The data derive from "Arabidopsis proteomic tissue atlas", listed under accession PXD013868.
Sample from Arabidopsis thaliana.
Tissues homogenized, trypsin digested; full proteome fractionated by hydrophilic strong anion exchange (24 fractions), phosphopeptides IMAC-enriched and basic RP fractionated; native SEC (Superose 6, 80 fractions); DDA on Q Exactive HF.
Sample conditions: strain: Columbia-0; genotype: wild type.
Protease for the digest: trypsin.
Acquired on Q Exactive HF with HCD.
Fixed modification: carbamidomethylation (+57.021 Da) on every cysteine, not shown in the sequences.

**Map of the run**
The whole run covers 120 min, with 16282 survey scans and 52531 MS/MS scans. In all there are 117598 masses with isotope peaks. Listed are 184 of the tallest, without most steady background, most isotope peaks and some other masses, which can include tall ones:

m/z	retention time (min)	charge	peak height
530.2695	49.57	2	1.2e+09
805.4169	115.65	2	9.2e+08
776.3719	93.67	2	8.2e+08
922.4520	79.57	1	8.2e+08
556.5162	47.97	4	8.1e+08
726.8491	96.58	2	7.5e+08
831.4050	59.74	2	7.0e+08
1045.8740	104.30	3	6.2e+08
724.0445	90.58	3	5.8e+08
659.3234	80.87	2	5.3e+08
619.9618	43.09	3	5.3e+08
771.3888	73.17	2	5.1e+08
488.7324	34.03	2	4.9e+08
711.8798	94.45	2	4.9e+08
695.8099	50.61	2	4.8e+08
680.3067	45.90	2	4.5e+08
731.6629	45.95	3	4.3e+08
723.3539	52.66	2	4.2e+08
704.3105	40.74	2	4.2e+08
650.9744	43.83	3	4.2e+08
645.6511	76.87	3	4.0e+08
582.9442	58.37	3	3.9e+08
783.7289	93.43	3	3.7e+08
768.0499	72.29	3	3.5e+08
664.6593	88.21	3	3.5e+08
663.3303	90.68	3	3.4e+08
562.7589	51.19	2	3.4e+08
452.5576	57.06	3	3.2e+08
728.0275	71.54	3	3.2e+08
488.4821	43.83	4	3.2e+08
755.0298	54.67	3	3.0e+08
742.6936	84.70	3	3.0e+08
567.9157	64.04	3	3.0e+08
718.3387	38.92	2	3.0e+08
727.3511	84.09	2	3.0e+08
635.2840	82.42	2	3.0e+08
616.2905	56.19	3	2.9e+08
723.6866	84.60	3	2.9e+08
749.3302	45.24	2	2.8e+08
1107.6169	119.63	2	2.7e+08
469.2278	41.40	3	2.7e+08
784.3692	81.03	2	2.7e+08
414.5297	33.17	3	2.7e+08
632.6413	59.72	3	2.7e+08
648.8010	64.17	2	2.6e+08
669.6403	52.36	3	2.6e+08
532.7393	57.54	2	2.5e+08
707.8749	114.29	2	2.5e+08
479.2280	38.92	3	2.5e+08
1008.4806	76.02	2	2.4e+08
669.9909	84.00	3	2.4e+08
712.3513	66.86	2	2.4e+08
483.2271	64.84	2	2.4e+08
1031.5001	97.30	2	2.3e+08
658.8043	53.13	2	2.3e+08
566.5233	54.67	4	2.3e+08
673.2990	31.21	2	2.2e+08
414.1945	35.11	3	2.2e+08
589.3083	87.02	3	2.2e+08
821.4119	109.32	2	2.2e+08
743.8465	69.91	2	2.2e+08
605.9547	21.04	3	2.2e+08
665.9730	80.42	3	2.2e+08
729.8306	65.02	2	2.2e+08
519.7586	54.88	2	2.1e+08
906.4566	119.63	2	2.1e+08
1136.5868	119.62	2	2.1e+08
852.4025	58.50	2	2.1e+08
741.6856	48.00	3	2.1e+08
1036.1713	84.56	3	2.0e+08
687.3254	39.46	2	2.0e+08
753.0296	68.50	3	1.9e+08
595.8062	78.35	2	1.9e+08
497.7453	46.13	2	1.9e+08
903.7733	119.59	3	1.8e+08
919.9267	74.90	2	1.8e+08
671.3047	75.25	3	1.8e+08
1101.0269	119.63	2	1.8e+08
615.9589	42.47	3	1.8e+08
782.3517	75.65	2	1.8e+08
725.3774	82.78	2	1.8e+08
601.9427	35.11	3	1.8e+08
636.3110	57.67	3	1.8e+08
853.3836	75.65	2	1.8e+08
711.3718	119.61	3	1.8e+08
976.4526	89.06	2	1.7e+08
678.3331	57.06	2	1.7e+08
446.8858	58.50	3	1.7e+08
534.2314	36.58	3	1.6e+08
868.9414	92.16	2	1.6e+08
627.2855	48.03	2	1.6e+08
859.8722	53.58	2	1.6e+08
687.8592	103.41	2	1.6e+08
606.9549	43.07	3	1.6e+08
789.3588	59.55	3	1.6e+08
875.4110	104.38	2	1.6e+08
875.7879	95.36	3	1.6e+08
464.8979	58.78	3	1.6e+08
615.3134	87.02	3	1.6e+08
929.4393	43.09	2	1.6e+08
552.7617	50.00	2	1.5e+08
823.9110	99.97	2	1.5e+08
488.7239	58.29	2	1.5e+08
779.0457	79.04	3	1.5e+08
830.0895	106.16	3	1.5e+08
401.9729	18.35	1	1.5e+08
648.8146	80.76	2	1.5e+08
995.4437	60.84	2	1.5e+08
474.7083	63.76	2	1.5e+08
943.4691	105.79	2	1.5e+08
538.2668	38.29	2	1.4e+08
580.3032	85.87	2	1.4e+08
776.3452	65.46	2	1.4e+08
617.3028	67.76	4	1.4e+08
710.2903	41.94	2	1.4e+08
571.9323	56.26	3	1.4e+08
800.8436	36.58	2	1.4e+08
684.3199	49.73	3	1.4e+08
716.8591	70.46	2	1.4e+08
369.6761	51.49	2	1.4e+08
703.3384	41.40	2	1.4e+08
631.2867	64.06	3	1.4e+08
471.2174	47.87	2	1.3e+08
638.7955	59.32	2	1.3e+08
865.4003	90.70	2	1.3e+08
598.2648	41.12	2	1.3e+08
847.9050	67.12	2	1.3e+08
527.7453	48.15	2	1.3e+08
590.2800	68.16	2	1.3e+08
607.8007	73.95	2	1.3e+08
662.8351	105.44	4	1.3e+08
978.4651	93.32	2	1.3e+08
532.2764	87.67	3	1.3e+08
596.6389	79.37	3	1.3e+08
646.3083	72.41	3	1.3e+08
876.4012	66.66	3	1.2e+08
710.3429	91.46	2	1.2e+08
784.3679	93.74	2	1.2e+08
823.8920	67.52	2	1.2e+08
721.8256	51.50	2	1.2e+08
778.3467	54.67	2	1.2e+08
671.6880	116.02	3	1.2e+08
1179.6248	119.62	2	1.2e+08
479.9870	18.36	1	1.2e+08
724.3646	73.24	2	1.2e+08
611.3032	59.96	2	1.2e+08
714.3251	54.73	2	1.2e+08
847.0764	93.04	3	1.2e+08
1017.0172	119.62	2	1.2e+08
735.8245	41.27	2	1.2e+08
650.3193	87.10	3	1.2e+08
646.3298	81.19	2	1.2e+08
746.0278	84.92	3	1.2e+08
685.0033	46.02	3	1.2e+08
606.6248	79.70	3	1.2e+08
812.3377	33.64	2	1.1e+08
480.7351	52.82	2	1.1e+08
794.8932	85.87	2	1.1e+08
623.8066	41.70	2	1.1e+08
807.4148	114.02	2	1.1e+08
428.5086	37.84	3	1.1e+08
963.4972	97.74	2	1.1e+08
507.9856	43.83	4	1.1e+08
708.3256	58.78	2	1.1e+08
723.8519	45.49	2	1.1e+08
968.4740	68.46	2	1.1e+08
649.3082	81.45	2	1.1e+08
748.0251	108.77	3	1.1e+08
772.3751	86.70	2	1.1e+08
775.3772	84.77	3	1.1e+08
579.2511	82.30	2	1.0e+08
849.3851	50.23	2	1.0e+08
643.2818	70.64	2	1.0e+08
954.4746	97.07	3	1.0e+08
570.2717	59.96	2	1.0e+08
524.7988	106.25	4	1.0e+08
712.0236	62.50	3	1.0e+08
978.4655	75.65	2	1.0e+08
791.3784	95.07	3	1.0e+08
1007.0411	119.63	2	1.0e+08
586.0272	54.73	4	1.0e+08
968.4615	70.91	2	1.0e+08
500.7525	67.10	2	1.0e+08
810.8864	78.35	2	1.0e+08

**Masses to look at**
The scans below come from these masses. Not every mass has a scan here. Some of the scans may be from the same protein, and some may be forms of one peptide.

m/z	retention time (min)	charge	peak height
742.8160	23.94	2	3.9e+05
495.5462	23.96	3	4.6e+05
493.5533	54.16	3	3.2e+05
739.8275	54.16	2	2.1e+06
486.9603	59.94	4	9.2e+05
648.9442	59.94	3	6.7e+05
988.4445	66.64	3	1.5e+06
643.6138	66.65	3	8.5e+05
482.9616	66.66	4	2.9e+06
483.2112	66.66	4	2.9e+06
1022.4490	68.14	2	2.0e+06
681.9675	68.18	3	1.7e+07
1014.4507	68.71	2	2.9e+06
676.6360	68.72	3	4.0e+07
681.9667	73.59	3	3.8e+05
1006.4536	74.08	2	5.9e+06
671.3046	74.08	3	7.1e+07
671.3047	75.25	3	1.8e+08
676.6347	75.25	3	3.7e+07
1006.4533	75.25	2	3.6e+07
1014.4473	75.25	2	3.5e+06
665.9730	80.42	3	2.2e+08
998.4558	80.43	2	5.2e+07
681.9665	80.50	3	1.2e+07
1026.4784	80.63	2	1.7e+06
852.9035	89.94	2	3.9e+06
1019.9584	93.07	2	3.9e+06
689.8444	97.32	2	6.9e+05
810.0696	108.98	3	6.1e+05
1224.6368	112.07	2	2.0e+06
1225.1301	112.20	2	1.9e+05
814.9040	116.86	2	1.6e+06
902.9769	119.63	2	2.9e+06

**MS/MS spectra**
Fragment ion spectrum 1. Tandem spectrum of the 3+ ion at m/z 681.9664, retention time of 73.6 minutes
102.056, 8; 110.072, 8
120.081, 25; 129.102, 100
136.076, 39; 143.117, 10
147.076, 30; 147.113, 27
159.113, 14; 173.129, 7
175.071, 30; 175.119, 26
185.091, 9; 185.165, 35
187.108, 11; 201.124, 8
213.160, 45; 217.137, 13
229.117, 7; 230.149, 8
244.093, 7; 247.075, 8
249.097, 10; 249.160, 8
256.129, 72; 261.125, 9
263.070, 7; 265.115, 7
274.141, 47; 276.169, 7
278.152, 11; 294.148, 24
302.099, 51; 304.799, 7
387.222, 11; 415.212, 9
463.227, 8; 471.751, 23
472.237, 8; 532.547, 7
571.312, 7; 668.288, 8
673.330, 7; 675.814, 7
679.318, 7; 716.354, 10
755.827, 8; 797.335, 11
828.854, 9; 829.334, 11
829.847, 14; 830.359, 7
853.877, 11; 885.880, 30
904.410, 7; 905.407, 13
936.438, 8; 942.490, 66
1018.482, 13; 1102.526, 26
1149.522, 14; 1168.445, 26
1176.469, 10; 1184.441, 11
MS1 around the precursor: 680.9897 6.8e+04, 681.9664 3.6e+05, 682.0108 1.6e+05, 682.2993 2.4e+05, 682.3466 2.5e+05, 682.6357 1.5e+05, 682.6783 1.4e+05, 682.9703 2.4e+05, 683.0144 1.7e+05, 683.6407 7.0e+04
Match: SSVLM(ox)DVKPW(diox)DDETDMK (30%); or SSVLMDVKPW(diox)DDETDM(ox)K (10%)
Annotated peaks under the best match: 147.11 = y1, 278.15 = y2, 1168.45 = y9, 755.83 = y12++, 829.33 = y13++, 885.88 = y14++, 175.07 = b2, 274.14 = b3, 387.22 = b4, 129.10 = y1-H2O, 261.13 = y2-NH3, 797.34 = y13-CH4SO++, 853.88 = y14-CH4SO++, 256.13 = b3-H2O, 147.08 = a2, 102.06 = immonium E

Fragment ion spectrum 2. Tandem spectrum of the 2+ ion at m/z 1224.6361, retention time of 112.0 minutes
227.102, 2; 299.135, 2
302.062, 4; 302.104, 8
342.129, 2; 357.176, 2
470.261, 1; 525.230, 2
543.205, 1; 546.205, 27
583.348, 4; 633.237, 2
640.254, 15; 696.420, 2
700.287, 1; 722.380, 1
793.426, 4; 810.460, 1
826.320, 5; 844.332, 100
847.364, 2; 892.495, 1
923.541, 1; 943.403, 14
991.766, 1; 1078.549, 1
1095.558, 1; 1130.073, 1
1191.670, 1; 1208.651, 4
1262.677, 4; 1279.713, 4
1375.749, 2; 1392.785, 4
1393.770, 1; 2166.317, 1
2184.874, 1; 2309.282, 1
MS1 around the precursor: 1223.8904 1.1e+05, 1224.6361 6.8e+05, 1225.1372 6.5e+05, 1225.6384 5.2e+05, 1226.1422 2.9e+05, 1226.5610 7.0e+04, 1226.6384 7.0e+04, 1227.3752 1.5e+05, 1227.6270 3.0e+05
Match: LDQILLNGNNIAILVPGGSPEDGE (99%)
Annotated peaks: 546.21 = y5, 633.24 = y6, 844.33 = y9, 943.40 = y10, 357.18 = b3, 470.26 = b4, 583.35 = b5, 696.42 = b6, 810.46 = b7, 1208.65 = b11, 1279.71 = b12, 1392.79 = b13, 302.10 = y3-H2O, 826.32 = y9-H2O, 1078.55 = b10-NH3, 1262.68 = b12-NH3, 1375.75 = b13-NH3, 227.10 = PE internal, 299.14 = PGGS internal, 342.13 = PED internal, 525.23 = PGGSPE internal

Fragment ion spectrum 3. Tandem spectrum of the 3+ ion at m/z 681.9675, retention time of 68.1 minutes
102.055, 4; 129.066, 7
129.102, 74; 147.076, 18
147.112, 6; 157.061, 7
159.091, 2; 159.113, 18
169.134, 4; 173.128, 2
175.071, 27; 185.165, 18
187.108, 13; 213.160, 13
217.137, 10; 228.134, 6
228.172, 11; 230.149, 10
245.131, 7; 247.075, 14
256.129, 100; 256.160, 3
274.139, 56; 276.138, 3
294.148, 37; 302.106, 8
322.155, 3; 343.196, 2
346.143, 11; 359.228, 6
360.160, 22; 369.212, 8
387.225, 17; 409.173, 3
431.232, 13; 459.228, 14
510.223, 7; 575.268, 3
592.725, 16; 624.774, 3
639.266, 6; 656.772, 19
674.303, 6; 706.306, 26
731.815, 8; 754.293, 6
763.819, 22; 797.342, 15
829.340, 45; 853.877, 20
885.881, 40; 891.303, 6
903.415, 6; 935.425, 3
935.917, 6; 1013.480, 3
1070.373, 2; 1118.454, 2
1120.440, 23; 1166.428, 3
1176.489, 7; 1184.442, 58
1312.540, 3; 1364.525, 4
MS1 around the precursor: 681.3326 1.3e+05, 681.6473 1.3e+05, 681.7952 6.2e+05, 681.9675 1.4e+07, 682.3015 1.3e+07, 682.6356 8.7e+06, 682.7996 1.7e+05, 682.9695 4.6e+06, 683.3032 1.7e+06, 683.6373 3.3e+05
Match: SSVLMDVKPW(diox)DDETDM(ox)K (85%)
Annotated peaks: 147.11 = y1, 294.15 = y2, 409.17 = y3, 510.22 = y4, 639.27 = y5, 754.29 = y6, 1184.44 = y9, 592.73 = y9++, 1312.54 = y10, 656.77 = y10++, 706.31 = y11++, 763.82 = y12++, 829.34 = y13++, 885.88 = y14++, 175.07 = b2, 274.14 = b3, 387.23 = b4, 129.10 = y1-H2O, 230.15 = y2-CH4SO, 276.14 = y2-H2O, 575.27 = y5-CH4SO, 1120.44 = y9-CH4SO, 1166.43 = y9-H2O, 624.77 = y10-CH4SO++, 674.30 = y11-CH4SO++, 731.82 = y12-CH4SO++, 797.34 = y13-CH4SO++, 157.06 = b2-H2O, 256.13 = b3-H2O, 369.21 = b4-H2O, 147.08 = a2, 359.23 = a4, 159.11 = SV-CO internal, 185.17 = VL-CO internal, 187.11 = SV internal, 213.16 = VL internal, 217.14 = LM-CO internal, 228.17 = VK internal, 245.13 = LM internal, 247.08 = MD internal, 343.20 = DVK internal, 346.14 = MDV internal, 360.16 = LMD internal, 431.23 = SVLM internal, 459.23 = VLMD internal, 102.06 = immonium E, 159.09 = immonium W

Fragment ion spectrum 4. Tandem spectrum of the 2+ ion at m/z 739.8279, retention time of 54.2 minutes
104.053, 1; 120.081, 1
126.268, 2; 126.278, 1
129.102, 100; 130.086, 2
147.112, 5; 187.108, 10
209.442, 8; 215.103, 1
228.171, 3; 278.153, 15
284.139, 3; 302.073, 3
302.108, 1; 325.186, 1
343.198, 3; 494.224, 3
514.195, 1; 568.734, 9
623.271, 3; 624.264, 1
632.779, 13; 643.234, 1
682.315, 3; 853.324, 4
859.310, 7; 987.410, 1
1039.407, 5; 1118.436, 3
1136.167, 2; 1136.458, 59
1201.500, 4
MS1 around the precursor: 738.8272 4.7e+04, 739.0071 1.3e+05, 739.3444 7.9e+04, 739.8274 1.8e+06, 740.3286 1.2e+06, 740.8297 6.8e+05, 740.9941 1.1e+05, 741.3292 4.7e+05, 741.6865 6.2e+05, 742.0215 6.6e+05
Match: DVKPWDDETDMK (99%)
Annotated peaks: 147.11 = y1, 278.15 = y2, 494.22 = y4, 623.27 = y5, 853.32 = y7, 1039.41 = y8, 1136.46 = y9, 568.73 = y9++, 632.78 = y10++, 682.32 = y11++, 215.10 = b2, 343.20 = b3, 1201.50 = b10, 129.10 = y1-H2O, 130.09 = y1-NH3, 624.26 = y10-NH3++, 325.19 = b3-H2O, 187.11 = a2, 228.17 = VK internal, 284.14 = PW internal, 514.20 = PWDD internal, 643.23 = PWDDE internal, 104.05 = immonium M

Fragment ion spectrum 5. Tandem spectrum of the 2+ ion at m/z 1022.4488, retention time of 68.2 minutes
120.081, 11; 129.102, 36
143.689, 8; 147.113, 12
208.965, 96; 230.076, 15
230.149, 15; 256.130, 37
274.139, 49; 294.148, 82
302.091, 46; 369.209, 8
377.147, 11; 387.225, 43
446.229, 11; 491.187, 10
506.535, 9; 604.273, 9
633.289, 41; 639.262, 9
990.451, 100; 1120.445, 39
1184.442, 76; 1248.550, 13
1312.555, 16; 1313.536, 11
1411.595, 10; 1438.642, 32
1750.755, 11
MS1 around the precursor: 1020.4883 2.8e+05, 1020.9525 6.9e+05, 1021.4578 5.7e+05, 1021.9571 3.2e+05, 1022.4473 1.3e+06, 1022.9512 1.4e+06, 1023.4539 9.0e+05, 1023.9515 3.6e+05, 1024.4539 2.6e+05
The same neutral mass as scan 3, at another charge and at about the same time. Shared peaks include scan 3's b3, b4, y1, y2, y5, y9 and y10.
Match: SSVLMDVKPW(diox)DDETDM(ox)K (85%)
Annotated peaks: 147.11 = y1, 294.15 = y2, 639.26 = y5, 1184.44 = y9, 1312.56 = y10, 1411.60 = y11, 274.14 = b3, 387.23 = b4, 633.29 = b6, 1750.76 = b15, 129.10 = y1-H2O, 230.15 = y2-CH4SO, 1120.45 = y9-CH4SO, 256.13 = b3-H2O, 369.21 = b4-H2O, 990.45 = precursor-CH4SO++

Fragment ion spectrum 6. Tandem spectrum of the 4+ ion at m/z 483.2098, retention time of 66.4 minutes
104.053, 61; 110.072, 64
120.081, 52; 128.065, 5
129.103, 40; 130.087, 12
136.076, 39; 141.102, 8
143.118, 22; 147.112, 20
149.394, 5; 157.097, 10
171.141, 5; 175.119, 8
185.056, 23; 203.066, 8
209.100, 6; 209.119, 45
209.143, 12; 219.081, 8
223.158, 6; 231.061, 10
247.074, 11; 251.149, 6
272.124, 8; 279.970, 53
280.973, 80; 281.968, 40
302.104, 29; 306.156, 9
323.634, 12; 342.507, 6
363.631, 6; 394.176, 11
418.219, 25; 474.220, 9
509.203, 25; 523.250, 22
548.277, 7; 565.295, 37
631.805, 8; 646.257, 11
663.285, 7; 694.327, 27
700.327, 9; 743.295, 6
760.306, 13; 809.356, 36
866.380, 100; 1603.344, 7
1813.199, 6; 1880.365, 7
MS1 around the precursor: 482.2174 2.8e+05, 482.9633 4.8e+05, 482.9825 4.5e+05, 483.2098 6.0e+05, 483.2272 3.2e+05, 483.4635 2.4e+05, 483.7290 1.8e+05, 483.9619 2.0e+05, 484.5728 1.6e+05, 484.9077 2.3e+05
Match: MDDPAHLEIFNHDCSK at M+1 (99%)
Annotated peaks: 147.11 = y1, 394.18 = y3, 509.20 = y4, 646.26 = y5, 323.63 = y5++, 760.31 = y6, 631.81 = y10++, 700.33 = y11++, 523.25 = y13+++, 247.07 = b2, 474.22 = b12+++, 129.10 = y1-H2O, 130.09 = y1-NH3, 219.08 = a2, 306.16 = PAH internal, 104.05 = immonium M, 110.07 = immonium H, 120.08 = immonium F

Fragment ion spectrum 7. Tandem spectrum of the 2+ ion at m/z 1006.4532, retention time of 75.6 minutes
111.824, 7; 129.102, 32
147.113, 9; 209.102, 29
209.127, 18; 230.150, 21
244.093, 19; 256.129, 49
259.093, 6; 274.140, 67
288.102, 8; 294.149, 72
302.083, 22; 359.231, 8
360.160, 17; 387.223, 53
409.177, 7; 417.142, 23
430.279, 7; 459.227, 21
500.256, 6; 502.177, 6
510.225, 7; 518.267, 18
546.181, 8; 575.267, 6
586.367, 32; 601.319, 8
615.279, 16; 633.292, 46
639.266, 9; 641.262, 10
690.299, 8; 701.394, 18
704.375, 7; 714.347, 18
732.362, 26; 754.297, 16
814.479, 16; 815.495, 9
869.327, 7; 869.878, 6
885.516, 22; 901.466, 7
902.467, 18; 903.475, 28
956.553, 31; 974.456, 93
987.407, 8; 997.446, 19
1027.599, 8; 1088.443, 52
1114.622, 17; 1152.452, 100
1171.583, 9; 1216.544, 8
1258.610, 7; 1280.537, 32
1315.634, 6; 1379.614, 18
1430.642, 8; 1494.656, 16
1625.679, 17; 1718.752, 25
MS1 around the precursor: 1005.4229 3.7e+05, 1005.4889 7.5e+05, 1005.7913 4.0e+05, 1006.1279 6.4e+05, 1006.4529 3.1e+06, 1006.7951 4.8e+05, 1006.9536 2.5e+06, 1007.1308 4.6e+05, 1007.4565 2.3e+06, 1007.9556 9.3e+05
Compared with scan 3, the neutral mass is about 31.99 Da lighter. Shared peaks include scan 3's b3, b4, y1, y2, y3, y4, y5 and y6. Shifted by that mass, divided by the ion's charge: scan 3's y9 to 1152.45, y10 to 1280.54, y11++ to 690.30, y14++ to 869.88.
Match: SSVLMDVKPWDDETDM(ox)K (99%)
Annotated peaks: 147.11 = y1, 294.15 = y2, 409.18 = y3, 510.23 = y4, 639.27 = y5, 754.30 = y6, 869.33 = y7, 1152.45 = y9, 1280.54 = y10, 1379.61 = y11, 690.30 = y11++, 1494.66 = y12, 1625.68 = y13, 869.88 = y14++, 274.14 = b3, 387.22 = b4, 518.27 = b5, 633.29 = b6, 732.36 = b7, 1258.61 = b11, 1718.75 = b15, 129.10 = y1-H2O, 230.15 = y2-CH4SO, 575.27 = y5-CH4SO, 1216.54 = y10-CH4SO, 1430.64 = y12-CH4SO, 256.13 = b3-H2O, 500.26 = b5-H2O, 615.28 = b6-H2O, 714.35 = b7-H2O, 359.23 = a4, 974.46 = precursor-CH4SO++, 997.45 = precursor-H2O++, 360.16 = LMD internal, 417.14 = WDD internal, 459.23 = VLMD internal, 546.18 = WDDE internal

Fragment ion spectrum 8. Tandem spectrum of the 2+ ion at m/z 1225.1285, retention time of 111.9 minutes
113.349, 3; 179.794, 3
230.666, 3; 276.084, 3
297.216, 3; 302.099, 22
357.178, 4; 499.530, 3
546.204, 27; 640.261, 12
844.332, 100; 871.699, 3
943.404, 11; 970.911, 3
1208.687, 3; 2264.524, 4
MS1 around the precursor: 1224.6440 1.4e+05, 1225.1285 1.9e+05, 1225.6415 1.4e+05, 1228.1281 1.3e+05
Match: LDQILLN(deam)GNNIAILVPGGSPEDGE (35%); or LDQILLNGNNIAILVPGGSPEDGE at M+1 (10%); or LDQILLNGN(deam)NIAILVPGGSPEDGE (5%); or LDQILLNGNN(deam)IAILVPGGSPEDGE (5%)
Annotated peaks under the best match: 546.20 = y5, 844.33 = y9, 943.40 = y10, 357.18 = b3, 302.10 = y3-H2O

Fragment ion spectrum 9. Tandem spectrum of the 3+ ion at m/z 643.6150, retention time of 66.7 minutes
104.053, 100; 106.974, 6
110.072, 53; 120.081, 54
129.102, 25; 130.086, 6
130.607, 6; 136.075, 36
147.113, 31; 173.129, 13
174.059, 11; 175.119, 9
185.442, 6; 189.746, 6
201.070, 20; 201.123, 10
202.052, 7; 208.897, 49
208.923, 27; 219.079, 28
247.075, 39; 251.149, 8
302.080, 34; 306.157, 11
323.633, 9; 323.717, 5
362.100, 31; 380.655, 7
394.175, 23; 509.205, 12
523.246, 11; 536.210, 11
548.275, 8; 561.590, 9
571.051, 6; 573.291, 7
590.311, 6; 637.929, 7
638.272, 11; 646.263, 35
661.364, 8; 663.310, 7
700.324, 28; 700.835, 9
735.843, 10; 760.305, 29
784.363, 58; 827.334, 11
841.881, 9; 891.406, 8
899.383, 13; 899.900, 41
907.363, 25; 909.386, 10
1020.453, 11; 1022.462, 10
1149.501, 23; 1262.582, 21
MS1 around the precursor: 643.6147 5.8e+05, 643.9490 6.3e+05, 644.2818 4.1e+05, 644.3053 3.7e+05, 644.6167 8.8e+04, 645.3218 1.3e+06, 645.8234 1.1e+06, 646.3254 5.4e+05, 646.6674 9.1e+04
Match: MDDPAHLEIFNHDCSK (99%)
Annotated peaks: 147.11 = y1, 394.18 = y3, 509.21 = y4, 646.26 = y5, 323.63 = y5++, 760.31 = y6, 380.66 = y6++, 907.36 = y7, 1020.45 = y8, 1149.50 = y9, 1262.58 = y10, 700.32 = y11++, 735.84 = y12++, 784.36 = y13++, 523.25 = y13+++, 841.88 = y14++, 561.59 = y14+++, 899.38 = y15++, 247.08 = b2, 362.10 = b3, 909.39 = b8, 1022.46 = b9, 129.10 = y1-H2O, 130.09 = y1-NH3, 219.08 = a2, 637.93 = precursor-NH3+++, 251.15 = HL internal, 306.16 = PAH internal, 661.36 = PAHLEI internal, 104.05 = immonium M, 110.07 = immonium H, 120.08 = immonium F

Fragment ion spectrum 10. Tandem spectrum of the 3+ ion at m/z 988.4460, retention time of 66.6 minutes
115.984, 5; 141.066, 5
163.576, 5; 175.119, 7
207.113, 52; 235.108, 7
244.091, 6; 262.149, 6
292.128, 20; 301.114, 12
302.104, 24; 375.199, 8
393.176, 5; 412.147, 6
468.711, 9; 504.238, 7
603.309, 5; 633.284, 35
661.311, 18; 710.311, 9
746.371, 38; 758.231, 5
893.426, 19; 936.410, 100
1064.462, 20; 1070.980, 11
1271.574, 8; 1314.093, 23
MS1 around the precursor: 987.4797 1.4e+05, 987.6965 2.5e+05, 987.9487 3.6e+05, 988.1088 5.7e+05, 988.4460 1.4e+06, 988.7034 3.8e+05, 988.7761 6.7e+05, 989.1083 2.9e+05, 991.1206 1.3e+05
Match: SFGESESVSSLSEKDSEIQPESTMESR at M+1 (90%)
Annotated peaks: 175.12 = y1, 262.15 = y2, 710.31 = y6, 936.41 = y8, 468.71 = y8++, 1064.46 = y9, 1271.57 = y23++, 235.11 = b2, 292.13 = b3, 207.11 = a2

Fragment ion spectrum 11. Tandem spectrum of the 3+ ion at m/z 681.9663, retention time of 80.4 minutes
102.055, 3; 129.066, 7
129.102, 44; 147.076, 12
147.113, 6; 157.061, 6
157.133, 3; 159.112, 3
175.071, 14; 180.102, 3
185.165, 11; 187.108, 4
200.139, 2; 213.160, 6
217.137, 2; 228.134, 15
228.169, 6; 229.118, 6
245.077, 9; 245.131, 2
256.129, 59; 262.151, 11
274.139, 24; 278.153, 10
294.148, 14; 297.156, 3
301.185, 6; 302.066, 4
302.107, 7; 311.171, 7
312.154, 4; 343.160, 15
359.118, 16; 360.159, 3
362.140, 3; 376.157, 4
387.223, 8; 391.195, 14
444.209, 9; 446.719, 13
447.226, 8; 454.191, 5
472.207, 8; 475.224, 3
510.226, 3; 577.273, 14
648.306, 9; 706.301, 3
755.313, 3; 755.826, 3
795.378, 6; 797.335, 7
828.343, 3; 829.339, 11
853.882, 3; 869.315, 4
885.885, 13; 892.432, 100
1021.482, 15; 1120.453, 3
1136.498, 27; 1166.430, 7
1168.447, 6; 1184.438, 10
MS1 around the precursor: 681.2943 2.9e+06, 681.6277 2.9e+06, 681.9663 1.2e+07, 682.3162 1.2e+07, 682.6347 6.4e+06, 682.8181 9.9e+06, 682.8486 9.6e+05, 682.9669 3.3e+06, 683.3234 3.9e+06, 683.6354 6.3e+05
Match: SSVLMDVKPW(diox)DDETDM(ox)K (40%)
Annotated peaks: 147.11 = y1, 294.15 = y2, 510.23 = y4, 869.32 = y7, 1184.44 = y9, 706.30 = y11++, 829.34 = y13++, 885.89 = y14++, 175.07 = b2, 274.14 = b3, 387.22 = b4, 129.10 = y1-H2O, 1166.43 = y9-H2O, 797.34 = y13-CH4SO++, 853.88 = y14-CH4SO++, 157.06 = b2-H2O, 256.13 = b3-H2O, 147.08 = a2, 360.16 = LMD internal, 102.06 = immonium E

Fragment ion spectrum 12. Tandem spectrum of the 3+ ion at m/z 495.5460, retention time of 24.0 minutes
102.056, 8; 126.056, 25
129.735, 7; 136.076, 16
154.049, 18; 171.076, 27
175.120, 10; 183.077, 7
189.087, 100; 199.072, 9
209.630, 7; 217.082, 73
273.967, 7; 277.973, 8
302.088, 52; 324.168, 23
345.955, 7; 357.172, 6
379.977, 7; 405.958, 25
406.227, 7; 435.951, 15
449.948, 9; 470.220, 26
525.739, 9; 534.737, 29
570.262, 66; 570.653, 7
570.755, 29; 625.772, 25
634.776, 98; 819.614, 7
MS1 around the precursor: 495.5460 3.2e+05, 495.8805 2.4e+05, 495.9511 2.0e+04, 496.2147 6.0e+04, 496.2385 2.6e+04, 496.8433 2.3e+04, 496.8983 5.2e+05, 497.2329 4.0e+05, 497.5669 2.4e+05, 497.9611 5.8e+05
Match: SEEAEYENDSRR (99%)
Annotated peaks: 175.12 = y1, 209.63 = y3++, 324.17 = y5++, 470.22 = y7++, 534.74 = y8++, 570.26 = y9++, 634.78 = y10++, 217.08 = b2, 525.74 = y8-H2O++, 625.77 = y10-H2O++, 199.07 = b2-H2O, 189.09 = a2, 102.06 = immonium E, 136.08 = immonium Y

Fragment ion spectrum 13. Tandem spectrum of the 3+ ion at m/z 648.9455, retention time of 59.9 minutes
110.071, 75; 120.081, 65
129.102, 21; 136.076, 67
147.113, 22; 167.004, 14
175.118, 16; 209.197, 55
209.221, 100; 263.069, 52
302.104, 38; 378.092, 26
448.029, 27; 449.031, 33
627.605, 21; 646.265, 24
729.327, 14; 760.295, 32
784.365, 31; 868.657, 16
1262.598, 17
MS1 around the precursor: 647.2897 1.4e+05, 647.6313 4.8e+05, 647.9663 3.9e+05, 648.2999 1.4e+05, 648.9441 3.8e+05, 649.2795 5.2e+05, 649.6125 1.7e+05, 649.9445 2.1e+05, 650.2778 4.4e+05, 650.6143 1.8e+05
Against scan 9, this peptide measures about 15.99 Da heavier. Recurring here: that scan's y1, y5, y6, y10 and y13++. Shifted by that mass: scan 9's b2 to 263.07, b3 to 378.09.
Match: M(ox)DDPAHLEIFNHDCSK (90%)
Annotated peaks: 147.11 = y1, 646.27 = y5, 760.30 = y6, 1262.60 = y10, 784.37 = y13++, 263.07 = b2, 378.09 = b3, 129.10 = y1-H2O, 110.07 = immonium H, 120.08 = immonium F

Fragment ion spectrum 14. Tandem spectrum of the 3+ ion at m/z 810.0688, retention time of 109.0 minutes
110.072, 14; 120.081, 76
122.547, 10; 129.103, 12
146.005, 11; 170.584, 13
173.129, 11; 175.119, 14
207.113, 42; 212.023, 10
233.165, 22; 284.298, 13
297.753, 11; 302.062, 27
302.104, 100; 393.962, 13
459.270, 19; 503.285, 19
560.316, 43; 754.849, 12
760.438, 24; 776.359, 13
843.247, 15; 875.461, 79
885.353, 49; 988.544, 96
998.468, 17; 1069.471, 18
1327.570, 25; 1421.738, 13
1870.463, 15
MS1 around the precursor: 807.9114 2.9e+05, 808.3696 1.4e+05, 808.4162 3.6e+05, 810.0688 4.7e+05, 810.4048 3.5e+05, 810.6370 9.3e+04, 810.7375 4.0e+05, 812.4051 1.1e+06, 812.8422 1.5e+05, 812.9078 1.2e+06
Match: HSTSIEDDLANSGILDSLTNGLR (90%)
Annotated peaks: 175.12 = y1, 459.27 = y4, 560.32 = y5, 760.44 = y7, 875.46 = y8, 988.54 = y9, 885.35 = b8, 1069.47 = b10, 1327.57 = b13, 110.07 = immonium H

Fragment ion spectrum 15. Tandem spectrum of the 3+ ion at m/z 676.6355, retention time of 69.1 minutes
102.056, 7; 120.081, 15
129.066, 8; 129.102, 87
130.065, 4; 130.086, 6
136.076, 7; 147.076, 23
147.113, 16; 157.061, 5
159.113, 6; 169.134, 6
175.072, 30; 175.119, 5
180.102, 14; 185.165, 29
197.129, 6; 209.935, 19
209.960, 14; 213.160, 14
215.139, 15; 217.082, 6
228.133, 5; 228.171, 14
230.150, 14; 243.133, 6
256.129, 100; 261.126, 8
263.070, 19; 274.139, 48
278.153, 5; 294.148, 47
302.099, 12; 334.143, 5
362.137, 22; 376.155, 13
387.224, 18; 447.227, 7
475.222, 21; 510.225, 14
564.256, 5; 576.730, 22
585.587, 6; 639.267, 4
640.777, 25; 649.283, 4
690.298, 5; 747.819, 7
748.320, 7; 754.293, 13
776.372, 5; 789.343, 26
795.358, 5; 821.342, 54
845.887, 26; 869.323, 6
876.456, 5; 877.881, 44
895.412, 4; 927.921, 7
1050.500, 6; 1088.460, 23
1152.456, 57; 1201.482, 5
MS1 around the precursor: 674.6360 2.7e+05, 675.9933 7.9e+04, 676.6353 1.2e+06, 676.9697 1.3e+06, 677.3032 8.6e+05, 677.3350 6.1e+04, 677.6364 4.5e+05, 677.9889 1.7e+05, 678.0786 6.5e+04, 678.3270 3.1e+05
Compared with scan 7, this peptide measures about 15.99 Da heavier. Shared peaks include scan 7's b4, y1, y2, y4, y5, y6, y7 and y9. Moved by the same mass, divided by the ion's charge: that scan's b6 to 649.28, y14++ to 877.88.
Match: SSVLM(ox)DVKPWDDETDM(ox)K (99%)
Annotated peaks: 147.11 = y1, 294.15 = y2, 510.23 = y4, 639.27 = y5, 754.29 = y6, 869.32 = y7, 1152.46 = y9, 576.73 = y9++, 640.78 = y10++, 747.82 = y12++, 821.34 = y13++, 877.88 = y14++, 175.07 = b2, 274.14 = b3, 387.22 = b4, 649.28 = b6, 876.46 = b8, 129.10 = y1-H2O, 130.09 = y1-NH3, 230.15 = y2-CH4SO, 690.30 = y6-CH4SO, 1088.46 = y9-CH4SO, 789.34 = y13-CH4SO++, 845.89 = y14-CH4SO++, 157.06 = b2-H2O, 256.13 = b3-H2O, 147.08 = a2, 185.17 = VL-CO internal, 213.16 = VL internal, 217.08 = TD internal, 228.17 = VK internal, 261.13 = LM(ox) internal, 263.07 = M(ox)D internal, 362.14 = M(ox)DV internal, 376.16 = LM(ox)D internal, 447.23 = SVLM(ox) internal, 475.22 = VLM(ox)D internal, 102.06 = immonium E, 748.32 = y12++ isotope

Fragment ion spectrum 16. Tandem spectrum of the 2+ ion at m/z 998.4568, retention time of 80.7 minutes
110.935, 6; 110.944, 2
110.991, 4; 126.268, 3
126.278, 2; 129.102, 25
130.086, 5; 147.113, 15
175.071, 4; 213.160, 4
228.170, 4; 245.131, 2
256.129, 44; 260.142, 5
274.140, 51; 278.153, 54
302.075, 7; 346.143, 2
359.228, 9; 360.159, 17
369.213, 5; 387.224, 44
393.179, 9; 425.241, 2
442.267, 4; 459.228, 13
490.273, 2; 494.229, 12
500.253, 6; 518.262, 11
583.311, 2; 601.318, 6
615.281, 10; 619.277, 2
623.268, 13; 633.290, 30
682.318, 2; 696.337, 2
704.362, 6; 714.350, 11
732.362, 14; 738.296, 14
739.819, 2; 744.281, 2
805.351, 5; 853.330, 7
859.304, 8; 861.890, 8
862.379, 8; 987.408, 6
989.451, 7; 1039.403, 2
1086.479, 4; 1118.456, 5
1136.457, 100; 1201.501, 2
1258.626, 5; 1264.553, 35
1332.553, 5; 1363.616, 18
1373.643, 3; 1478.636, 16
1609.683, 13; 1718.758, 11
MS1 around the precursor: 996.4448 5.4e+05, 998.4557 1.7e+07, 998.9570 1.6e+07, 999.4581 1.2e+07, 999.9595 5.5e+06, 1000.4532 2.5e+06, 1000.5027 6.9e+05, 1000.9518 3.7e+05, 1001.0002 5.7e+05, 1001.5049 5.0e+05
Compared with scan 7, the neutral mass is about 15.99 Da lighter. Recurring here: that scan's b3, b4, b5, b6, b7, b11, b15 and y1. Shifted by that mass: scan 7's y2 to 278.15, y3 to 393.18, y4 to 494.23, y5 to 623.27, y6 to 738.30.
Match: SSVLMDVKPWDDETDMK (99%)
Annotated peaks: 147.11 = y1, 278.15 = y2, 393.18 = y3, 494.23 = y4, 623.27 = y5, 738.30 = y6, 853.33 = y7, 1039.40 = y8, 1136.46 = y9, 1264.55 = y10, 1363.62 = y11, 682.32 = y11++, 1478.64 = y12, 739.82 = y12++, 1609.68 = y13, 805.35 = y13++, 861.89 = y14++, 175.07 = b2, 274.14 = b3, 387.22 = b4, 518.26 = b5, 633.29 = b6, 732.36 = b7, 1258.63 = b11, 1373.64 = b12, 1718.76 = b15, 129.10 = y1-H2O, 130.09 = y1-NH3, 260.14 = y2-H2O, 1118.46 = y9-H2O, 256.13 = b3-H2O, 369.21 = b4-H2O, 500.25 = b5-H2O, 615.28 = b6-H2O, 714.35 = b7-H2O, 359.23 = a4, 490.27 = a5, 704.36 = a7, 989.45 = precursor-H2O++, 213.16 = VL internal, 228.17 = VK internal, 245.13 = LM internal, 346.14 = MDV internal, 360.16 = LMD internal, 459.23 = VLMD internal, 744.28 = PWDDET internal

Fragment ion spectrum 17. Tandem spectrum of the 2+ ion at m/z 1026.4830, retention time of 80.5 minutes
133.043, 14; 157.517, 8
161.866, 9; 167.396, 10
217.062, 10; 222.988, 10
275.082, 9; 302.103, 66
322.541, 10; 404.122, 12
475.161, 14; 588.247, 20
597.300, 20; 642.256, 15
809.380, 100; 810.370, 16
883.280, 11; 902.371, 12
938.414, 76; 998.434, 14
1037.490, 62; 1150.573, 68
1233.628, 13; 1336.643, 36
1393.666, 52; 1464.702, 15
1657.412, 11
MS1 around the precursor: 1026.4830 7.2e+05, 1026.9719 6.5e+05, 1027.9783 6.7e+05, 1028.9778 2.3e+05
Match: ALCNEAGWIVEPDGTTYR (90%)
Annotated peaks: 597.30 = y5, 809.38 = y7, 938.41 = y8, 1037.49 = y9, 1150.57 = y10, 1336.64 = y11, 1393.67 = y12, 1464.70 = y13, 588.25 = b5, 902.37 = b8, 642.26 = b6-NH3, 998.43 = b9-NH3, 275.08 = CN internal, 404.12 = CNE internal, 475.16 = CNEA internal, 133.04 = immonium C(cam)

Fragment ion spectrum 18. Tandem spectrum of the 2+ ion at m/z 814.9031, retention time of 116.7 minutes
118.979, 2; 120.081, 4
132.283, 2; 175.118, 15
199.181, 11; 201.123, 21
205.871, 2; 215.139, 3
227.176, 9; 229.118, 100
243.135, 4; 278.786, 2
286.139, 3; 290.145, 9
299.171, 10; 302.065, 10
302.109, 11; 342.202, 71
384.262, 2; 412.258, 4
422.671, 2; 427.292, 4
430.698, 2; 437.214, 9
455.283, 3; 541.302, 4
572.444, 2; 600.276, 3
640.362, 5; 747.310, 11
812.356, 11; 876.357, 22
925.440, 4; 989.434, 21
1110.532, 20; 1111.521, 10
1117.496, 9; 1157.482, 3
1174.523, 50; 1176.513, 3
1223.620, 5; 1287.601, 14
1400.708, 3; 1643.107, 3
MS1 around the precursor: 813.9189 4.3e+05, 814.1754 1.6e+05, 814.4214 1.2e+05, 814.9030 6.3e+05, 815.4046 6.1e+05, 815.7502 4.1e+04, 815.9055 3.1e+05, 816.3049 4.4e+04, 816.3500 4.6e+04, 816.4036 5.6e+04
Match: VELLGQIEM(ox)YFDR (99%)
Annotated peaks: 175.12 = y1, 290.15 = y2, 437.21 = y3, 600.28 = y4, 747.31 = y5, 876.36 = y6, 989.43 = y7, 1117.50 = y8, 1174.52 = y9, 1287.60 = y10, 1400.71 = y11, 229.12 = b2, 342.20 = b3, 455.28 = b4, 640.36 = b6, 812.36 = y6-CH4SO, 925.44 = y7-CH4SO, 1157.48 = y9-NH3, 201.12 = a2, 427.29 = a4, 199.18 = LL-CO internal, 215.14 = EL-CO internal, 227.18 = LL internal, 243.14 = EL internal, 299.17 = LGQ internal, 412.26 = LLGQ internal, 120.08 = immonium F

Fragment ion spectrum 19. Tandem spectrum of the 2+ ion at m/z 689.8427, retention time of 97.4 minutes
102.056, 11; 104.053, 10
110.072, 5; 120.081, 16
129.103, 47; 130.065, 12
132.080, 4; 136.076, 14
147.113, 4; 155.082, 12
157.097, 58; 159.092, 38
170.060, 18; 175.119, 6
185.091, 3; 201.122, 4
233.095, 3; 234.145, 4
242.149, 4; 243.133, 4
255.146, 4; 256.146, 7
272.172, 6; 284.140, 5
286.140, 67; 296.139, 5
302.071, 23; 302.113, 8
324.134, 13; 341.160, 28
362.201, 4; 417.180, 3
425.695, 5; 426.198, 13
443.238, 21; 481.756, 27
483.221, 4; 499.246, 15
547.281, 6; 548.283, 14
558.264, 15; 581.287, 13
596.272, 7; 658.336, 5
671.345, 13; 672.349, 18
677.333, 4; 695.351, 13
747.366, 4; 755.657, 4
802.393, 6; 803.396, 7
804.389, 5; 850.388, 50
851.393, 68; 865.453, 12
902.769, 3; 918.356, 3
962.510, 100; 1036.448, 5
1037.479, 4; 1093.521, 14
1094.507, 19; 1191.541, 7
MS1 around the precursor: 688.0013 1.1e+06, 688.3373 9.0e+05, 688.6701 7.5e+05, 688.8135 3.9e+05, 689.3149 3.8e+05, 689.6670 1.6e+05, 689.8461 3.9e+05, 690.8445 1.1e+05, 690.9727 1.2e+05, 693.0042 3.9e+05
Match: GVEMPGLFWGASK (99%)
Annotated peaks: 147.11 = y1, 234.15 = y2, 362.20 = y4, 548.28 = y5, 695.35 = y6, 865.45 = y8, 962.51 = y9, 481.76 = y9++, 547.28 = y10++, 157.10 = b2, 286.14 = b3, 417.18 = b4, 129.10 = a2, 155.08 = PG internal, 658.34 = PGLFWG internal, 102.06 = immonium E, 104.05 = immonium M, 120.08 = immonium F, 159.09 = immonium W

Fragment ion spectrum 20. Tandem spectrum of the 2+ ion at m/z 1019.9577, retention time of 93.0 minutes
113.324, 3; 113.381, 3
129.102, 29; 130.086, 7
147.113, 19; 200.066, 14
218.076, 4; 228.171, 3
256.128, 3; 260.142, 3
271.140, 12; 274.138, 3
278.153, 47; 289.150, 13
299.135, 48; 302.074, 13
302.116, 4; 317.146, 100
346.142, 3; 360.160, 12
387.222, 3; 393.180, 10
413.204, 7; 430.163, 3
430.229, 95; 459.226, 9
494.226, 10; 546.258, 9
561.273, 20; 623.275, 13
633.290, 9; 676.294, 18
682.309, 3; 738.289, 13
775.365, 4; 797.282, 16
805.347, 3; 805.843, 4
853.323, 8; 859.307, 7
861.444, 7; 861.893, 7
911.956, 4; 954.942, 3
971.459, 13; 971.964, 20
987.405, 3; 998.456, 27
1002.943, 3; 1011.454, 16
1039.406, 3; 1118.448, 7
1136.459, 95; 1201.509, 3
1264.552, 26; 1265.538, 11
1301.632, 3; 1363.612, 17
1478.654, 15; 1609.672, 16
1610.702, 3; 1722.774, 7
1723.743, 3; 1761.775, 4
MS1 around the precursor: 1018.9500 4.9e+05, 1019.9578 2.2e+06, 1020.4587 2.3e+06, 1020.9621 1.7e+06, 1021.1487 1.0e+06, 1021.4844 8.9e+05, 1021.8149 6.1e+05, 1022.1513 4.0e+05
Against scan 16, the neutral mass is about 43.00 Da heavier. Shared peaks include that scan's y9, y10, y11, y11++, y12, y13, y13++ and y14++. Shifted by that mass: that scan's b2 to 218.08, b3 to 317.15, b4 to 430.23, b5 to 561.27, b6 to 676.29.
Match: (carb)-SSVLMDVKPWDDETDMK (90%)
Annotated peaks: 147.11 = y1, 278.15 = y2, 393.18 = y3, 494.23 = y4, 623.28 = y5, 738.29 = y6, 853.32 = y7, 1039.41 = y8, 1136.46 = y9, 1264.55 = y10, 1363.61 = y11, 682.31 = y11++, 1478.65 = y12, 1609.67 = y13, 805.35 = y13++, 1722.77 = y14, 861.89 = y14++, 954.94 = y16++, 218.08 = b2, 317.15 = b3, 430.23 = b4, 561.27 = b5, 676.29 = b6, 775.37 = b7, 1301.63 = b11, 1761.78 = b15, 129.10 = y1-H2O, 130.09 = y1-NH3, 260.14 = y2-H2O, 1118.45 = y9-H2O, 200.07 = b2-H2O, 299.14 = b3-H2O, 289.15 = a3, 1011.45 = precursor-NH3++, 228.17 = VK internal, 302.12 = WD internal, 346.14 = MDV internal, 360.16 = LMD internal, 459.23 = VLMD internal, 805.84 = y13++ isotope

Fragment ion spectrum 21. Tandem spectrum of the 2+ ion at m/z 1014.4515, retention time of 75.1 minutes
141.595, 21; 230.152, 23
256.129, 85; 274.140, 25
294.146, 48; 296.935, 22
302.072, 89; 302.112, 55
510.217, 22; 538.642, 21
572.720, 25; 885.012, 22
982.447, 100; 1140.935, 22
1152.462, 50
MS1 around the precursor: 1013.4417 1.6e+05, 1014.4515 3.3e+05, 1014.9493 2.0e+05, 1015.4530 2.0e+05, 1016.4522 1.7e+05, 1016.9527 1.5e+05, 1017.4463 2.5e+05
Same neutral mass as scan 15, in a different charge state, but 6 min later. Shared peaks include scan 15's b3, y2, y4 and y9.
Match: SSVLM(ox)DVKPWDDETDM(ox)K (90%)
Annotated peaks: 294.15 = y2, 510.22 = y4, 1152.46 = y9, 274.14 = b3, 230.15 = y2-CH4SO, 256.13 = b3-H2O, 982.45 = precursor-CH4SO++

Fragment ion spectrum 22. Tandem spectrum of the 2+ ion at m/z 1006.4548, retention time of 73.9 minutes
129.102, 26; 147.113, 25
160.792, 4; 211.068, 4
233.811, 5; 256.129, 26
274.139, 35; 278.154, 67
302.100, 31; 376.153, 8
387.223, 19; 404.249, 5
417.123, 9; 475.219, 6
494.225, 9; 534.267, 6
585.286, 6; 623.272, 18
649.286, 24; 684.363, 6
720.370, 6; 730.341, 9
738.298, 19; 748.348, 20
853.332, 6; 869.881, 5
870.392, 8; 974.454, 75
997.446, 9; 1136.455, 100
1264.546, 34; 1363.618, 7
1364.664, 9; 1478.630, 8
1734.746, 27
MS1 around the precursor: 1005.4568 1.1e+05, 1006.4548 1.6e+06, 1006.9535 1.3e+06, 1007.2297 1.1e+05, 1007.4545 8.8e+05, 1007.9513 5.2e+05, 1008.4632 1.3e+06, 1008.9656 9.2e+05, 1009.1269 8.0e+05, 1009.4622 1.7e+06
The same precursor as scan 7, but 2 min earlier. A modification may sit on another residue here, which would move the fragments between the two sites. The peaks in common include that scan's b3, b4, y1 and y14++.
Match: SSVLM(ox)DVKPWDDETDMK (99%)
Annotated peaks: 147.11 = y1, 278.15 = y2, 494.23 = y4, 623.27 = y5, 738.30 = y6, 853.33 = y7, 1136.46 = y9, 1264.55 = y10, 1363.62 = y11, 1478.63 = y12, 869.88 = y14++, 274.14 = b3, 387.22 = b4, 534.27 = b5, 649.29 = b6, 748.35 = b7, 1734.75 = b15, 129.10 = y1-H2O, 376.15 = y3-NH3, 256.13 = b3-H2O, 585.29 = b6-CH4SO, 730.34 = b7-H2O, 974.45 = precursor-CH4SO++, 997.45 = precursor-H2O++, 475.22 = VLM(ox)D internal

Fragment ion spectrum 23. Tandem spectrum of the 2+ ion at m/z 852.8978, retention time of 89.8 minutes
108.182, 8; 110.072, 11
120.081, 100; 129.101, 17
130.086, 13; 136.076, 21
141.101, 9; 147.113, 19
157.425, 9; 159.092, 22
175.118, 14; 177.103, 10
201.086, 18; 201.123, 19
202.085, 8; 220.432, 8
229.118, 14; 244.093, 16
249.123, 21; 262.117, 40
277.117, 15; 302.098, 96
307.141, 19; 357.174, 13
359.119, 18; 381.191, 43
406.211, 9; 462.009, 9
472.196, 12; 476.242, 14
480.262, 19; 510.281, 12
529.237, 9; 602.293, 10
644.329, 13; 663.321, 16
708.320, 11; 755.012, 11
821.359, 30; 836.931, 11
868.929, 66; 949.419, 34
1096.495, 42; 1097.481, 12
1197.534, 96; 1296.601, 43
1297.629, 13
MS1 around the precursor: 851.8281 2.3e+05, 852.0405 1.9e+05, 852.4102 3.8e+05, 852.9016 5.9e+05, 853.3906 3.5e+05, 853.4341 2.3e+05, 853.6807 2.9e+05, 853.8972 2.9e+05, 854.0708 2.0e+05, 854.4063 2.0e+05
Match: GFGFVTFQTEDSVDR (99%)
Annotated peaks: 175.12 = y1, 476.24 = y4, 821.36 = y7, 949.42 = y8, 1096.50 = y9, 1197.53 = y10, 1296.60 = y11, 262.12 = b3, 1097.48 = b10-NH3, 177.10 = a2, 120.08 = immonium F

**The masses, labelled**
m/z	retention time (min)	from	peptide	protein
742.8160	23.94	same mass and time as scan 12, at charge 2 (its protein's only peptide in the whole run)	SEEAEYENDSRR	At1g79710 (rests on one peptide)
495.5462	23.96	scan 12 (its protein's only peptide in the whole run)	SEEAEYENDSRR	At1g79710 (rests on one peptide)
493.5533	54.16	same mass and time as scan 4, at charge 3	DVKPWDDETDMK	At5g19510
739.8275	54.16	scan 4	DVKPWDDETDMK	At5g19510
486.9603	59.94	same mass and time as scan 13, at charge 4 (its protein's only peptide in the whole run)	M(ox)DDPAHLEIFNHDCSK	At3g15140 (rests on one peptide)
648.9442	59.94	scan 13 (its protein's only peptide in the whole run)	M(ox)DDPAHLEIFNHDCSK	At3g15140 (rests on one peptide)
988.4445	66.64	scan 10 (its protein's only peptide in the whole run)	SFGESESVSSLSEKDSEIQPESTMESR at M+1	FPP1 (rests on one peptide)
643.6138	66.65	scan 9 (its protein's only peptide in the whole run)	MDDPAHLEIFNHDCSK	At3g15140 (rests on one peptide)
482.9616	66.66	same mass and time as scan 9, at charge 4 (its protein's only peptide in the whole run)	MDDPAHLEIFNHDCSK	At3g15140 (rests on one peptide)
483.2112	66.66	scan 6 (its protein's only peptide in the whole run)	MDDPAHLEIFNHDCSK at M+1	At3g15140 (rests on one peptide)
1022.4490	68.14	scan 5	SSVLMDVKPW(diox)DDETDM(ox)K	At5g19510
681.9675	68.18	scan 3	SSVLMDVKPW(diox)DDETDM(ox)K	At5g19510
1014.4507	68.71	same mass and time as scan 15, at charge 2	SSVLM(ox)DVKPWDDETDM(ox)K	At5g19510
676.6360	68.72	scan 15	SSVLM(ox)DVKPWDDETDM(ox)K	At5g19510
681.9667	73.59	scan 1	SSVLM(ox)DVKPW(diox)DDETDMK (only a guess)	At5g19510, if the peptide is right
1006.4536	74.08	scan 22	SSVLM(ox)DVKPWDDETDMK	At5g19510
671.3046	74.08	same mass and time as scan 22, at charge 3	SSVLM(ox)DVKPWDDETDMK	At5g19510
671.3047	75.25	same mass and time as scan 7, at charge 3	SSVLMDVKPWDDETDM(ox)K	At5g19510
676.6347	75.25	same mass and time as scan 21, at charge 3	SSVLM(ox)DVKPWDDETDM(ox)K	At5g19510
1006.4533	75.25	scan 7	SSVLMDVKPWDDETDM(ox)K	At5g19510
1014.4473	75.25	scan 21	SSVLM(ox)DVKPWDDETDM(ox)K	At5g19510
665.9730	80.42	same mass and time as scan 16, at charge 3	SSVLMDVKPWDDETDMK	At5g19510
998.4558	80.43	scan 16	SSVLMDVKPWDDETDMK	At5g19510
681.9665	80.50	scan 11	SSVLMDVKPW(diox)DDETDM(ox)K (only a guess)	At5g19510, if the peptide is right
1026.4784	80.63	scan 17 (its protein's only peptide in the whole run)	ALCNEAGWIVEPDGTTYR	BEH4 (rests on one peptide)
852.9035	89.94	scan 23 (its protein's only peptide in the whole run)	GFGFVTFQTEDSVDR	F1L3.34 (Q9LNP1) (rests on one peptide)
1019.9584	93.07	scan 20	(carb)-SSVLMDVKPWDDETDMK	At5g19510
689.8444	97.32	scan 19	GVEMPGLFWGASK	At5g19510
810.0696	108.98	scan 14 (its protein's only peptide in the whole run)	HSTSIEDDLANSGILDSLTNGLR	RUK (rests on one peptide)
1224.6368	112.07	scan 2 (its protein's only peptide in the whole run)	LDQILLNGNNIAILVPGGSPEDGE	LSM5 (rests on one peptide)
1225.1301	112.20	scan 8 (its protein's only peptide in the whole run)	LDQILLN(deam)GNNIAILVPGGSPEDGE (only a guess)	LSM5, if the peptide is right (rests on one peptide)
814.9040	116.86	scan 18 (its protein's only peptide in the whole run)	VELLGQIEM(ox)YFDR	VPS26B (or a close relative) (rests on one peptide)
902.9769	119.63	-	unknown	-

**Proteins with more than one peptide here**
- Scans 3, 4, 5, 7, 15, 16, 19, 20, 21 and 22: 3 peptides of Elongation factor 1-beta 2 (At5g19510, Q9SCX3). These scans cover residues 136-152 and 160-172 of its 224 residues. Scans 1 and 11 may belong here too.